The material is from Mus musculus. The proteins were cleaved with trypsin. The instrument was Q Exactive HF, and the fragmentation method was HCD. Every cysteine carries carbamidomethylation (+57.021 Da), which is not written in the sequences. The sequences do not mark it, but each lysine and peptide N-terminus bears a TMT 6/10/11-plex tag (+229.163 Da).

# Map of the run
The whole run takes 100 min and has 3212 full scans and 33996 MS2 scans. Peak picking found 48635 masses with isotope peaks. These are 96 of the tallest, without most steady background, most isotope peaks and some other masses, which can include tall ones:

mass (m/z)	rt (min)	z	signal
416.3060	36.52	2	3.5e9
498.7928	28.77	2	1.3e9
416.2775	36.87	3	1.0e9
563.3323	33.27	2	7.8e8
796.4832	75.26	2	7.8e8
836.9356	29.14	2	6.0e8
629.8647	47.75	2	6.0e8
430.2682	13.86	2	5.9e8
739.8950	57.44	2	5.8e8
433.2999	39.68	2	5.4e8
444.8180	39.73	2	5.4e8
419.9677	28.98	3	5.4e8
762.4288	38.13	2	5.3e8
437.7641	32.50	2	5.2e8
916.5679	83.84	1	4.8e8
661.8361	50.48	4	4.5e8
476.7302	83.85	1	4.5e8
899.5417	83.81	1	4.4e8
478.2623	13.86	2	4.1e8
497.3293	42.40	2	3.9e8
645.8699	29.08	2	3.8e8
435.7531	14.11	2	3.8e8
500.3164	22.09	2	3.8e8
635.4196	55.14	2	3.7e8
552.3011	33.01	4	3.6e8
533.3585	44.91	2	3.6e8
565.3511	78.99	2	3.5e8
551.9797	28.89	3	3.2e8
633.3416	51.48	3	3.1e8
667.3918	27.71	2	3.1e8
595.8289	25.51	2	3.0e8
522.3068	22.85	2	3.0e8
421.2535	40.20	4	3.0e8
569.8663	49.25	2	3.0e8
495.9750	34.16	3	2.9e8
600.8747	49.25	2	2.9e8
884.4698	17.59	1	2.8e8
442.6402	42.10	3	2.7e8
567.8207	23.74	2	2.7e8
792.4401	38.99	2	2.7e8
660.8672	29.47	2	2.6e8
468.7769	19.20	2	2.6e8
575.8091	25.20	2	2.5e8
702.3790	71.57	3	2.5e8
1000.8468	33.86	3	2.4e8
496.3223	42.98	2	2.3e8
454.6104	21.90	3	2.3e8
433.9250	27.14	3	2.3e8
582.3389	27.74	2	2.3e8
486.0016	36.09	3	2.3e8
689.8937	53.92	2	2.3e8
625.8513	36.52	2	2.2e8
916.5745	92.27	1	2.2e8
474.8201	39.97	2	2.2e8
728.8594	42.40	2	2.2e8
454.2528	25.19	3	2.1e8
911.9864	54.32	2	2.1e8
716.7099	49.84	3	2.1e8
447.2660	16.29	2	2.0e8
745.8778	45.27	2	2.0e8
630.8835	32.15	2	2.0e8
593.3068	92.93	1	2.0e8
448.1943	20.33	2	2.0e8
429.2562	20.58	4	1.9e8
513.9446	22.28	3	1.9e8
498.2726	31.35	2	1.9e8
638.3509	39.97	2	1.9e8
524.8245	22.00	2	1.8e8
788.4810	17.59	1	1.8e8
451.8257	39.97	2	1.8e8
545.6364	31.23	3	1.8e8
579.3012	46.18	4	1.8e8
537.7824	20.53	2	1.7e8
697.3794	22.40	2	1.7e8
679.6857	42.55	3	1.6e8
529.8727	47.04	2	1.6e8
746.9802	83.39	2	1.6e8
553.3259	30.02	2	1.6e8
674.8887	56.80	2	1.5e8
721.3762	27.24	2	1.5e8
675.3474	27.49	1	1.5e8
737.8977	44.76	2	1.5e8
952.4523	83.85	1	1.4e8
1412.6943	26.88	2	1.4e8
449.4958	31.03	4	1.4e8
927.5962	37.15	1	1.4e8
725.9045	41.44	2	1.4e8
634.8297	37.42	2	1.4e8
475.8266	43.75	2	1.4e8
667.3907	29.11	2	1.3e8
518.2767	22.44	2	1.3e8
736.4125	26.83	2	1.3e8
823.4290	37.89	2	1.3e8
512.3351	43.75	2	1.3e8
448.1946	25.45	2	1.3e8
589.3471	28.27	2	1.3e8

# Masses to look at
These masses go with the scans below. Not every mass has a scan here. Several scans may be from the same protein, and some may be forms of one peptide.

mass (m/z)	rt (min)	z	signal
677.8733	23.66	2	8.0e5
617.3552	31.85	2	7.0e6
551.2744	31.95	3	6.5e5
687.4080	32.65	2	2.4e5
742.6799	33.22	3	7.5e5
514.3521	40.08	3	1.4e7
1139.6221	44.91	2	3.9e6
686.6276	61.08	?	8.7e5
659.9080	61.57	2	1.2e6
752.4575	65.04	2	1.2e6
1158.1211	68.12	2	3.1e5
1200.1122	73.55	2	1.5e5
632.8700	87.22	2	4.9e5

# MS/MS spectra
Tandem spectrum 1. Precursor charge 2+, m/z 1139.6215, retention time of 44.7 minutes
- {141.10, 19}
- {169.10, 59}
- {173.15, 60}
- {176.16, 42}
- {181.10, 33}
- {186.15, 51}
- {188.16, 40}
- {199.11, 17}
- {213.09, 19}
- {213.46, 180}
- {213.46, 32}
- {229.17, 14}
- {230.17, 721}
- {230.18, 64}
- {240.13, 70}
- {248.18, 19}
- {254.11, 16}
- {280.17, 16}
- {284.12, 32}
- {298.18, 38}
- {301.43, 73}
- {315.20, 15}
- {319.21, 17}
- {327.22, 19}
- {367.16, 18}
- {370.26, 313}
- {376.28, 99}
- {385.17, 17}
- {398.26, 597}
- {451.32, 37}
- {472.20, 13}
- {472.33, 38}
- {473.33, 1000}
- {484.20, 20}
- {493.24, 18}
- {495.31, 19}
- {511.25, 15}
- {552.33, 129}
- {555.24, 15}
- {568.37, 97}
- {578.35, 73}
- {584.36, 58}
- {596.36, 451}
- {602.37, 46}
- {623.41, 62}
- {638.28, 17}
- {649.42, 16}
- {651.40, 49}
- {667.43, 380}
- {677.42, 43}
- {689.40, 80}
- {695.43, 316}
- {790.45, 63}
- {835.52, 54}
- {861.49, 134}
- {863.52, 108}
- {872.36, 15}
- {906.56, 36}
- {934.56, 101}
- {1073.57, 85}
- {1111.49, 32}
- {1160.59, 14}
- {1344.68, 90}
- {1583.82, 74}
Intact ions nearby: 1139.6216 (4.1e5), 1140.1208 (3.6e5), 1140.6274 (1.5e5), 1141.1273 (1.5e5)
Candidate: PAPTVPAAPSSPDATSEPK
Assignment confidence: 99%
From: Cell cycle exit and neuronal differentiation protein 1 (Cend1, Q9JKC6)
Peak annotations: int AP-CO = 141.10; int AP = 169.10; int PT-H2O = 181.10; int PT = 199.11; int PD = 213.09; intact tag = 230.17; int PAA = 240.13; int PTV-H2O = 280.17; int PDA = 284.12; int PTV = 298.18; b1 = 327.22; a2 = 370.26; y1 = 376.28; int PDAT = 385.17; b2 = 398.26; int PDATS = 472.20; y2 = 473.33; int PSSPD = 484.20; b3 = 495.31; int PAAPSS = 511.25; int PSSPDA = 555.24; a4 = 568.37; b4-H2O = 578.35; y3-H2O = 584.36; b4 = 596.36; y3 = 602.37; a5 = 667.43; b5-H2O = 677.42; y4 = 689.40; b5 = 695.43; y5 = 790.45; a7 = 835.52; y6 = 861.49; b7 = 863.52; a8 = 906.56; b8 = 934.56; y8 = 1073.57; y9 = 1160.59; y11 = 1344.68; y14 = 1583.82

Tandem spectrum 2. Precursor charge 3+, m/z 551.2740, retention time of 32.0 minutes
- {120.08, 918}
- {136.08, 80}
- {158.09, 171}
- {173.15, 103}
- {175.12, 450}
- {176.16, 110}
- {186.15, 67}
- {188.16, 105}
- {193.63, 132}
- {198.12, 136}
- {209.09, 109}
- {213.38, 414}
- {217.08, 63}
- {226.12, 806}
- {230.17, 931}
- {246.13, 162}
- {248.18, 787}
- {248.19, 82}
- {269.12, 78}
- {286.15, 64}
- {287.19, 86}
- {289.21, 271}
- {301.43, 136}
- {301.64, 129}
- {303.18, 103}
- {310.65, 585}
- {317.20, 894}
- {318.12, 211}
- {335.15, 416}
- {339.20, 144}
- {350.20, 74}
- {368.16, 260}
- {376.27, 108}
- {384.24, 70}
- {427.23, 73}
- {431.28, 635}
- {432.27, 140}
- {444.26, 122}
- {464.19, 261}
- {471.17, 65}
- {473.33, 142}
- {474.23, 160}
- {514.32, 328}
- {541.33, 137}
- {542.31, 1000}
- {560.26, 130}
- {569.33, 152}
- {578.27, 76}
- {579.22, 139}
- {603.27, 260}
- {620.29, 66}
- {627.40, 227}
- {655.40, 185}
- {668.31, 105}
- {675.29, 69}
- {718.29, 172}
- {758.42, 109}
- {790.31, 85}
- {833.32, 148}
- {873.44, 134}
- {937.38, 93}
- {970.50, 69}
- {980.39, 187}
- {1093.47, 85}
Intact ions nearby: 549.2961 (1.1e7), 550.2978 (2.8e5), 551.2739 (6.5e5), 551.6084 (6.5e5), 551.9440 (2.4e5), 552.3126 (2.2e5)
Candidate: SPQIFDDERCR
Assignment confidence: 99%
From: Unconventional myosin-Id (Myo1d, Q5SYD0)
Peak annotations: imm(F) = 120.08; y1-NH3 = 158.09; y1 = 175.12; int PQ-CO = 198.12; int PQ = 226.12; intact tag = 230.17; y3++ = 246.13; int ER = 286.15; a1 = 289.21; y4-H2O++ = 301.64; y4++ = 310.65; b1 = 317.20; y2-NH3 = 318.12; y2 = 335.15; int PQI = 339.20; y5++ = 368.16; y3-NH3 = 474.23; a3 = 514.32; b3 = 542.31; y4-NH3 = 603.27; y4 = 620.29; a4 = 627.40; b4 = 655.40; y10++ = 668.31; y5-NH3 = 718.29; y6-NH3 = 833.32; y7-NH3 = 980.39; y8-NH3 = 1093.47

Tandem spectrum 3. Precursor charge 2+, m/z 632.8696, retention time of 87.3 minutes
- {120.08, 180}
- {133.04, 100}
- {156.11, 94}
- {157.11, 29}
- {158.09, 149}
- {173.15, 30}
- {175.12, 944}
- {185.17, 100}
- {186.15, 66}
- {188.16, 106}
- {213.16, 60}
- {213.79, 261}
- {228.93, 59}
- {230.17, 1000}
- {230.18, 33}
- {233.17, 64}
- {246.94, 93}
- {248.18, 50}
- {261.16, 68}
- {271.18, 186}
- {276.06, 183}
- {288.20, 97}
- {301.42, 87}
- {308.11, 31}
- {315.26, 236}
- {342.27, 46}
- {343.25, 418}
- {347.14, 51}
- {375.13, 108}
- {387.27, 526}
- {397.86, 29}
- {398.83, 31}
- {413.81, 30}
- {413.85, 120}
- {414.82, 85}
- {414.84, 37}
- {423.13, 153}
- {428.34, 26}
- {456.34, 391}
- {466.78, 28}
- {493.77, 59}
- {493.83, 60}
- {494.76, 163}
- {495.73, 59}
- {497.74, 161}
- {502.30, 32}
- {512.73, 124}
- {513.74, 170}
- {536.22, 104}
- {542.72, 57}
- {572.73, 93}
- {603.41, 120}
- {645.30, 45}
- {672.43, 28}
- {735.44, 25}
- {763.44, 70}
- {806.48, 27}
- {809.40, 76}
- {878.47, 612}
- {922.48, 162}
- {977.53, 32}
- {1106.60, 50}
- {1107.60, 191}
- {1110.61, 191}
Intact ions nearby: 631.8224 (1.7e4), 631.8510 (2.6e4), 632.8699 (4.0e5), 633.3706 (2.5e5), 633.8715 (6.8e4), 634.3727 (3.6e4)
Candidate: ILFCDVLR
Assignment confidence: 99%
From: 1-phosphatidylinositol 4,5-bisphosphate phosphodiesterase delta-1 (Plcd1, Q8R3B1)
Peak annotations: imm(F) = 120.08; imm(C(cam)) = 133.04; y1-H2O = 157.11; y1-NH3 = 158.09; y1 = 175.12; int VL-CO = 185.17; int VL = 213.16; intact tag = 230.17; int LF-CO = 233.17; int LF = 261.16; y2-NH3 = 271.18; int CD = 276.06; y2 = 288.20; int FC = 308.11; a1 = 315.26; b1 = 343.25; int CDV = 375.13; y3 = 387.27; int FCD = 423.13; a2 = 428.34; b2 = 456.34; y4 = 502.30; int LFCD = 536.22; b3 = 603.41; y5-NH3 = 645.30; a4 = 735.44; b4 = 763.44; y6 = 809.40; b5 = 878.47; y7 = 922.48; b6 = 977.53

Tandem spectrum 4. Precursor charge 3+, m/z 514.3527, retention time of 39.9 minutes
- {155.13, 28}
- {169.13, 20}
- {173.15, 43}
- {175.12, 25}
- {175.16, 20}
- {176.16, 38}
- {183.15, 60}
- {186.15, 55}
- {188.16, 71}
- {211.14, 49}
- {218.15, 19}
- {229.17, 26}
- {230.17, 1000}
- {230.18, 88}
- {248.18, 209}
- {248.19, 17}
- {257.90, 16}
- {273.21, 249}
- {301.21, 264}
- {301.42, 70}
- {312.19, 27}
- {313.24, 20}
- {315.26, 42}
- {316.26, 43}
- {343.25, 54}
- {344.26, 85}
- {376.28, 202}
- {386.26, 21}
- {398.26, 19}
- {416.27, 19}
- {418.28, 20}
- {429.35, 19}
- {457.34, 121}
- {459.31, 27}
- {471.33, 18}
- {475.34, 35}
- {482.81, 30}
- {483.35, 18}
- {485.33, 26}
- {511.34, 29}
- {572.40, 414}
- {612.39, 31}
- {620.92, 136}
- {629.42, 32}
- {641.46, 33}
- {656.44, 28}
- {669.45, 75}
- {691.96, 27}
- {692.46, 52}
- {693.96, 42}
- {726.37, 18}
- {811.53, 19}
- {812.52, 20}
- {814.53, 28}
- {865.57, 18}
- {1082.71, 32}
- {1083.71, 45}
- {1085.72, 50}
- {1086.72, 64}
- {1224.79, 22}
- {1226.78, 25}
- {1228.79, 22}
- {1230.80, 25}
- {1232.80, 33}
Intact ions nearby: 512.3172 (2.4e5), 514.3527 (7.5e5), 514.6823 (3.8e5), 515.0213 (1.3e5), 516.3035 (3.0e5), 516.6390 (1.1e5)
Candidate: APLTKPVK
Assignment confidence: 99%
From: Cell cycle exit and neuronal differentiation protein 1 (Cend1, Q9JKC6)
Peak annotations: intact tag = 230.17; a1 = 273.21; b1 = 301.21; int PLT = 312.19; y1 = 376.28; b2 = 398.26; y2 = 475.34; a3 = 483.35; b5++ = 485.33; b3 = 511.34; y3 = 572.40; b4 = 612.39; y7++ = 620.92; int PLTK = 669.45; int PLTKPV = 865.57

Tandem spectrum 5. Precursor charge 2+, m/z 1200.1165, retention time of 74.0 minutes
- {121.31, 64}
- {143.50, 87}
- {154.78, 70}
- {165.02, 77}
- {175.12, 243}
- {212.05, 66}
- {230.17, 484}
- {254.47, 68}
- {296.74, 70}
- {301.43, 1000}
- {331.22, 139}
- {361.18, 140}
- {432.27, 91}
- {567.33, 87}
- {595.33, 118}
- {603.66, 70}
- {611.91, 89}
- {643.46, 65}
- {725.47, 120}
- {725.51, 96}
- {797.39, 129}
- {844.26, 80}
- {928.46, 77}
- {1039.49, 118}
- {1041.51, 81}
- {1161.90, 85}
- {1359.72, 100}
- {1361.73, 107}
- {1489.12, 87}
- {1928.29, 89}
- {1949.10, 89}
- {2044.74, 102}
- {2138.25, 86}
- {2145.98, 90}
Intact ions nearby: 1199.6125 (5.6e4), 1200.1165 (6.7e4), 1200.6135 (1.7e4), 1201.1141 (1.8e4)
Candidate: no peptide assigned

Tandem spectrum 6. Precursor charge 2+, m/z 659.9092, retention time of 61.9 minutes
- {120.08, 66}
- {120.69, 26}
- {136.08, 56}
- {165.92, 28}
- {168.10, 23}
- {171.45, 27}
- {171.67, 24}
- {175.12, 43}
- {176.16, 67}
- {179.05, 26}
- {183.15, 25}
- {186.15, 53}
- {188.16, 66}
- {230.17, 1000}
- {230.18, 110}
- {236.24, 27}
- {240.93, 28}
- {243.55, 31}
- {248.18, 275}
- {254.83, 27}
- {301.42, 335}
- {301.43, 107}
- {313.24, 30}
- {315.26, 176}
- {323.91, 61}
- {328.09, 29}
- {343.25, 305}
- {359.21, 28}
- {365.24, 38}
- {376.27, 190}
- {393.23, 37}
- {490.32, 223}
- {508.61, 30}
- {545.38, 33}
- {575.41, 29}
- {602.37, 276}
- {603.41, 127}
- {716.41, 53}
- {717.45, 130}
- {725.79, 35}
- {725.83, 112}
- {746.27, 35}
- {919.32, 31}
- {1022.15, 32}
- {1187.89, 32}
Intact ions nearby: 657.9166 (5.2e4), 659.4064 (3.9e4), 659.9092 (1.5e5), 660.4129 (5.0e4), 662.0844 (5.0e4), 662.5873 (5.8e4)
Candidate: IFLNPEK
Assignment confidence: 95%
From: Procollagen-lysine,2-oxoglutarate 5-dioxygenase 1 (Plod1, Q9R0E2)
Peak annotations: imm(F) = 120.08; intact tag = 230.17; a1 = 315.26; b1 = 343.25; y1 = 376.27; b2 = 490.32; a3 = 575.41; y3 = 602.37; b3 = 603.41; y4 = 716.41; b4 = 717.45

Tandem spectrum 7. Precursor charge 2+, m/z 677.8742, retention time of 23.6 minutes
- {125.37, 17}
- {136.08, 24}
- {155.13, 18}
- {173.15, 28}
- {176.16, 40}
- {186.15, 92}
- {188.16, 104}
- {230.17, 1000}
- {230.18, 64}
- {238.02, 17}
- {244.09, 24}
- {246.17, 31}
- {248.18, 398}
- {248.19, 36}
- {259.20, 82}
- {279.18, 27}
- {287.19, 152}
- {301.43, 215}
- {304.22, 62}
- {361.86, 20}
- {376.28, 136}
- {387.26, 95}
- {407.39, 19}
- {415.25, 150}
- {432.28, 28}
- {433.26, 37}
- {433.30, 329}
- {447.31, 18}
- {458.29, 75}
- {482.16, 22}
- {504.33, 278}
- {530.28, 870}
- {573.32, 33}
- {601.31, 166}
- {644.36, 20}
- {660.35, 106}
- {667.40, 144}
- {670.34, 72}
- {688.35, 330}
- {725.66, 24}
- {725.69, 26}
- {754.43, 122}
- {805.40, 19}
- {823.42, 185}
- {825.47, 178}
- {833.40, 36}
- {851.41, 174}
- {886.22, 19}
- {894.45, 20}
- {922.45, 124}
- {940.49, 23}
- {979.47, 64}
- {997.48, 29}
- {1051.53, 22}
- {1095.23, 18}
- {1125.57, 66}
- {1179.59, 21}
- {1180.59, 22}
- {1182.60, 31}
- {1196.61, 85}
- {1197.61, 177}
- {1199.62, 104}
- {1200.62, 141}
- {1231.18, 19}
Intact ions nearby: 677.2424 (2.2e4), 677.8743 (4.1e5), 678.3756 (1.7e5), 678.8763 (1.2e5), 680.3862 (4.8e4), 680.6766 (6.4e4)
Candidate: GQDASYAGK
Assignment confidence: 99%
From: Neuronal tyrosine-phosphorylated phosphoinositide-3-kinase adapter 2 (Nyap2, Q8BM65)
Peak annotations: imm(Y) = 136.08; intact tag = 230.17; int QD = 244.09; a1 = 259.20; b1 = 287.19; y1 = 376.28; a2 = 387.26; b2 = 415.25; y2 = 433.30; y3 = 504.33; b3 = 530.28; a4 = 573.32; b4 = 601.31; a5 = 660.35; y4 = 667.40; b5-H2O = 670.34; b5 = 688.35; y5 = 754.43; a6 = 823.42; y6 = 825.47; b6-H2O = 833.40; b6 = 851.41; a7 = 894.45; b7 = 922.45; y7 = 940.49; b8 = 979.47; y8-NH3 = 1051.53

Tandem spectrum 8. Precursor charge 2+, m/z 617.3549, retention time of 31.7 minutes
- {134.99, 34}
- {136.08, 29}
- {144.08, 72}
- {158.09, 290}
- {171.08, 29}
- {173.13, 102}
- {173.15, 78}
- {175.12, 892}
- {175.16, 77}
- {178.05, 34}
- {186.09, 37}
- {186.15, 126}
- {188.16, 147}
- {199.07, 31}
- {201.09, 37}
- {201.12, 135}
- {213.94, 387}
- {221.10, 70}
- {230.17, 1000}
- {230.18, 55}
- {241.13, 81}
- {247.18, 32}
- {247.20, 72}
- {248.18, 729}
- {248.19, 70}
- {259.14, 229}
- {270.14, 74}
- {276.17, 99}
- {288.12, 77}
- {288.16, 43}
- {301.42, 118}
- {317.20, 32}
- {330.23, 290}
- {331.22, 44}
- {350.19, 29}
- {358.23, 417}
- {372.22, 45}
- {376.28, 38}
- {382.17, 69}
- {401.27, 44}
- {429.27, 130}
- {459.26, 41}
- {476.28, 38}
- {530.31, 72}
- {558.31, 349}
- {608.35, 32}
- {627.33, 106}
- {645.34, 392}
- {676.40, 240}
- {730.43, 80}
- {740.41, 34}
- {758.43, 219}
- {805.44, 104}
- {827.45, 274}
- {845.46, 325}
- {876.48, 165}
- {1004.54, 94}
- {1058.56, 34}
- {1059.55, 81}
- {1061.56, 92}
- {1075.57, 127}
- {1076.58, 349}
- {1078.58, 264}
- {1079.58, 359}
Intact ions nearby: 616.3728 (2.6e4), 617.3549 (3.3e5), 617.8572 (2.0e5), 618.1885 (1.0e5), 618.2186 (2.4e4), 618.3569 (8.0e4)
Candidate: QAESLSLTR
Assignment confidence: 99%
From: Pericentriolar material 1 protein (Pcm1, Q9R0L6)
Peak annotations: y1-NH3 = 158.09; int SL-CO = 173.13; y1 = 175.12; int AE = 201.09; int SL = 201.12; intact tag = 230.17; y2-NH3 = 259.14; int SLS-H2O = 270.14; y2 = 276.17; int AES = 288.12; int SLS = 288.16; a1 = 330.23; b1 = 358.23; y3-NH3 = 372.22; a2 = 401.27; b2 = 429.27; y4-NH3 = 459.26; y4 = 476.28; a3 = 530.31; b3 = 558.31; p-H2O++ = 608.35; b4-H2O = 627.33; b4 = 645.34; y6 = 676.40; a5 = 730.43; b5-H2O = 740.41; b5 = 758.43; y7 = 805.44; b6-H2O = 827.45; b6 = 845.46; y8 = 876.48

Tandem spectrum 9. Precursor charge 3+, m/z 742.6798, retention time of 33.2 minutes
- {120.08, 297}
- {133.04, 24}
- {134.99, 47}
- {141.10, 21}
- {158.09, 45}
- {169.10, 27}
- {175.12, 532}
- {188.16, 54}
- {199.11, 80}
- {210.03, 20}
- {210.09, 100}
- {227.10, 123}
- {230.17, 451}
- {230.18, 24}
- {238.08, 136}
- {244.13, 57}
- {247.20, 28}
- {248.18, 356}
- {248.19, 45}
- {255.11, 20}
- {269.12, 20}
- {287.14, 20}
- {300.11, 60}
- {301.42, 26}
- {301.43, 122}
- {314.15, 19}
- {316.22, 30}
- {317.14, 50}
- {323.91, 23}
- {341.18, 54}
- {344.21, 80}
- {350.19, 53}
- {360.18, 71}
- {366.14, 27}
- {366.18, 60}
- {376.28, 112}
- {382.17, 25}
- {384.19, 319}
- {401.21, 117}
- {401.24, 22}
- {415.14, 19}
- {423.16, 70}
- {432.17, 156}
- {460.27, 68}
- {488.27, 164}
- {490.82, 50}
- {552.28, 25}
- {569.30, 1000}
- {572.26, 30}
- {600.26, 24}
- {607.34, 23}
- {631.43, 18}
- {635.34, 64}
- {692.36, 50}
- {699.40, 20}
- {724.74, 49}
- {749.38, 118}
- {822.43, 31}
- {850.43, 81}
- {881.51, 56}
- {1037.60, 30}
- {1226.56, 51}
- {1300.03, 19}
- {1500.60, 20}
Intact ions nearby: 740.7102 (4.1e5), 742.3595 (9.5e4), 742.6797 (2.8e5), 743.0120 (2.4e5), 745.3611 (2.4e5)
Candidate: NGSFGGTFNDCRDPAPER
Assignment confidence: 99%
From: A-kinase anchor protein 8 (Akap8, Q9DBR0)
Peak annotations: imm(F) = 120.08; imm(C(cam)) = 133.04; int PA-CO = 141.10; y1-NH3 = 158.09; int PA = 169.10; y1 = 175.12; int PE-CO = 199.11; int PE = 227.10; intact tag = 230.17; y2-NH3 = 287.14; a1 = 316.22; int CR = 317.14; b1 = 344.21; y3-NH3 = 384.19; y3 = 401.21; b2 = 401.24; int DCR = 432.17; a3 = 460.27; b3 = 488.27; y5-NH3 = 552.28; y5 = 569.30; a4 = 607.34; b4 = 635.34; b5 = 692.36; b6 = 749.38; y7-H2O = 822.43; b7 = 850.43; b10 = 1226.56

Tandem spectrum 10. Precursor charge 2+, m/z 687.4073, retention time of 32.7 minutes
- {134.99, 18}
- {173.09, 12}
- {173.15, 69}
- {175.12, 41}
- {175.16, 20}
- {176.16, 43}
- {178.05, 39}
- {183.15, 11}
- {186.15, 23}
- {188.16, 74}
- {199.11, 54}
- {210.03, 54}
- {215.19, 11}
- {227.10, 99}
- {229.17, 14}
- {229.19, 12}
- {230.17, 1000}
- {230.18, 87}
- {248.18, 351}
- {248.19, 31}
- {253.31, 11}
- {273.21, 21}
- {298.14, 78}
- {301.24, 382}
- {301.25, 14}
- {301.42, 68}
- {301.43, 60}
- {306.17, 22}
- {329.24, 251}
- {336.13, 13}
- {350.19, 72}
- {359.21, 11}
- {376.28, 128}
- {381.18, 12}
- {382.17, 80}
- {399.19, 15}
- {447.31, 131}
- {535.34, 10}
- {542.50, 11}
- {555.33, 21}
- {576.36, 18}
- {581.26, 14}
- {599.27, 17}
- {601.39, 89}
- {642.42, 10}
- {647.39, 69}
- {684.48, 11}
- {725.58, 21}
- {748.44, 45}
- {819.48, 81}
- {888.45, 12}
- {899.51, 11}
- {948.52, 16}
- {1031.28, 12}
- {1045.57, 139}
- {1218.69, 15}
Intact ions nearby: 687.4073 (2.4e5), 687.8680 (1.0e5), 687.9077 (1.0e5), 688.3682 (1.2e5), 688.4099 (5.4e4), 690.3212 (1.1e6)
Candidate: VPQ(deam)ATAEAK
Assignment confidence: 99%
From: Cell cycle exit and neuronal differentiation protein 1 (Cend1, Q9JKC6)
Peak annotations: intact tag = 230.17; int PQ(deam)A = 298.14; a1 = 301.24; b1 = 329.24; y1 = 376.28; int PQ(deam)AT = 399.19; y2 = 447.31; b3 = 555.33; y3 = 576.36; int PQ(deam)ATAE = 599.27; y4 = 647.39; y5 = 748.44; y6 = 819.48; y7 = 948.52; y8 = 1045.57

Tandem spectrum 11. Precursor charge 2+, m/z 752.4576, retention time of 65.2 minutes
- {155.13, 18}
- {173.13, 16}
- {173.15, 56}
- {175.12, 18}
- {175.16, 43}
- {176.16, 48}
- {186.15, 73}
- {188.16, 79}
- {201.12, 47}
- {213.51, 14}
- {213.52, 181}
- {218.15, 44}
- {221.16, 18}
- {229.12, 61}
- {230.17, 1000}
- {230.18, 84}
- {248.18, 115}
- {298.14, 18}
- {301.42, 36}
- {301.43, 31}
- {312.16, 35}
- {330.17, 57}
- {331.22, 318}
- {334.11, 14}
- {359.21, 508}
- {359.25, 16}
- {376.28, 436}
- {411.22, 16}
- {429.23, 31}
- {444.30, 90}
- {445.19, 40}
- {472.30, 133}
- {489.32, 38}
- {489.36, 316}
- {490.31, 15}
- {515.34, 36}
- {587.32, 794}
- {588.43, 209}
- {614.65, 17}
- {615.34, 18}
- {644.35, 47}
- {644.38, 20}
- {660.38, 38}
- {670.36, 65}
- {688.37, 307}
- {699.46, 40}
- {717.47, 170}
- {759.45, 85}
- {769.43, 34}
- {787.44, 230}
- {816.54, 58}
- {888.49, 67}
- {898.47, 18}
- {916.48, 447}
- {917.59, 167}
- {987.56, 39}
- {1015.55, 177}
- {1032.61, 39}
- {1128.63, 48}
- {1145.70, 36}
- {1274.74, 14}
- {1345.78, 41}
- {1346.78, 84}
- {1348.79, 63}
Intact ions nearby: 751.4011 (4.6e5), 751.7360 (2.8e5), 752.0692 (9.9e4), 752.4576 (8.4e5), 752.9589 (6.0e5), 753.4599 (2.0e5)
Candidate: ELDTVEVLK
Assignment confidence: 99%
From: Nischarin (Nisch, Q80TM9)
Peak annotations: int TV-CO = 173.13; int TV = 201.12; int LD = 229.12; intact tag = 230.17; int LDT-H2O = 312.16; int LDT = 330.17; a1 = 331.22; b1 = 359.21; y1-NH3 = 359.25; y1 = 376.28; int LDTV = 429.23; a2 = 444.30; int DTVE = 445.19; b2 = 472.30; y2 = 489.36; b3 = 587.32; y3 = 588.43; a4 = 660.38; b4-H2O = 670.36; b4 = 688.37; y4-H2O = 699.46; y4 = 717.47; a5 = 759.45; b5-H2O = 769.43; b5 = 787.44; y5 = 816.54; a6 = 888.49; b6-H2O = 898.47; b6 = 916.48; y6 = 917.59; a7 = 987.56; b7 = 1015.55; y7 = 1032.61; b8 = 1128.63; y8 = 1145.70

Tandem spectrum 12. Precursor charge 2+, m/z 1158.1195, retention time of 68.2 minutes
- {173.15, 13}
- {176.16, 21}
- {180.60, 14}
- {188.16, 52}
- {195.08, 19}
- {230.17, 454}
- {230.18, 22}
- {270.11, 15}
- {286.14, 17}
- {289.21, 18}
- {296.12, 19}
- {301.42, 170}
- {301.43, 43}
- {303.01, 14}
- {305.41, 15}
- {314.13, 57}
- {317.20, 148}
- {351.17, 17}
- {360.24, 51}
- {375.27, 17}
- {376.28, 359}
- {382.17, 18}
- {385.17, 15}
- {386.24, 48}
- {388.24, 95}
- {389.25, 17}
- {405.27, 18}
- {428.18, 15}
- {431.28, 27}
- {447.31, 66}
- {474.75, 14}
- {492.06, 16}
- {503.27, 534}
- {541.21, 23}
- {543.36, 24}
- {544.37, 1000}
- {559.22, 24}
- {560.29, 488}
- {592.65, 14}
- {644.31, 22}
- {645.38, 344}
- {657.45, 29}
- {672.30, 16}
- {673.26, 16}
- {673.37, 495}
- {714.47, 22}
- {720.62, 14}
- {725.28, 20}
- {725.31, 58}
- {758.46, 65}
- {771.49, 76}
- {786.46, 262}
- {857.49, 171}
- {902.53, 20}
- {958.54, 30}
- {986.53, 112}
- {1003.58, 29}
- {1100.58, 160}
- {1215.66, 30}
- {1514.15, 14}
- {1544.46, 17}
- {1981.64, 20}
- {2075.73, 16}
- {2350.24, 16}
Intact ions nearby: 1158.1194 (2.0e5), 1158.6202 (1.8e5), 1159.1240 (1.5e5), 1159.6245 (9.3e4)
Candidate: SADGIIAENPDTMGGIPAK
Assignment confidence: 99%
From: Phosphatidylinositol 4-phosphate 5-kinase type-1 beta (Pip5k1b, P70181)
Peak annotations: intact tag = 230.17; int DGI = 286.14; a1 = 289.21; int PDT-H2O = 296.12; int PDT = 314.13; b1 = 317.20; a2 = 360.24; y1 = 376.28; b2 = 388.24; int NPDT = 428.18; y2 = 447.31; b3 = 503.27; y3 = 544.37; int PDTMGG = 559.22; b4 = 560.29; a5 = 645.38; y4 = 657.45; b5 = 673.37; y5 = 714.47; a6 = 758.46; y6 = 771.49; b6 = 786.46; b7 = 857.49; y7 = 902.53; a8 = 958.54; b8 = 986.53; y8 = 1003.58; b9 = 1100.58; y10 = 1215.66

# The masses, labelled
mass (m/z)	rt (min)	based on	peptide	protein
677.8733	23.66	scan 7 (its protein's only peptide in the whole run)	GQDASYAGK	Nyap2 (rests on one peptide)
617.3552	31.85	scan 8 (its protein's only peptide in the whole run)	QAESLSLTR	Pcm1 (rests on one peptide)
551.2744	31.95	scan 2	SPQIFDDERCR	Myo1d
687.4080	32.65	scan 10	VPQ(deam)ATAEAK	Cend1
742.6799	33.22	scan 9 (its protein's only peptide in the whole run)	NGSFGGTFNDCRDPAPER	Akap8 (rests on one peptide)
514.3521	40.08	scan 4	APLTKPVK	Cend1
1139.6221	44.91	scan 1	PAPTVPAAPSSPDATSEPK	Cend1
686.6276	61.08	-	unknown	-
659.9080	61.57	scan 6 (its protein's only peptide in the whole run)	IFLNPEK	Plod1 (rests on one peptide)
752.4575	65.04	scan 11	ELDTVEVLK	Nisch
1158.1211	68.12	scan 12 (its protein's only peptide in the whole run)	SADGIIAENPDTMGGIPAK	Pip5k1b (rests on one peptide)
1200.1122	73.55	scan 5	unknown	-
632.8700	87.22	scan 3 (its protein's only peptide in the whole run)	ILFCDVLR	Plcd1 (rests on one peptide)

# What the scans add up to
- Scans 1, 4 and 10: 3 peptides of Cell cycle exit and neuronal differentiation protein 1 (Cend1, Q9JKC6). These scans cover residues 17-25, 34-41 and 80-98 of its 149 residues.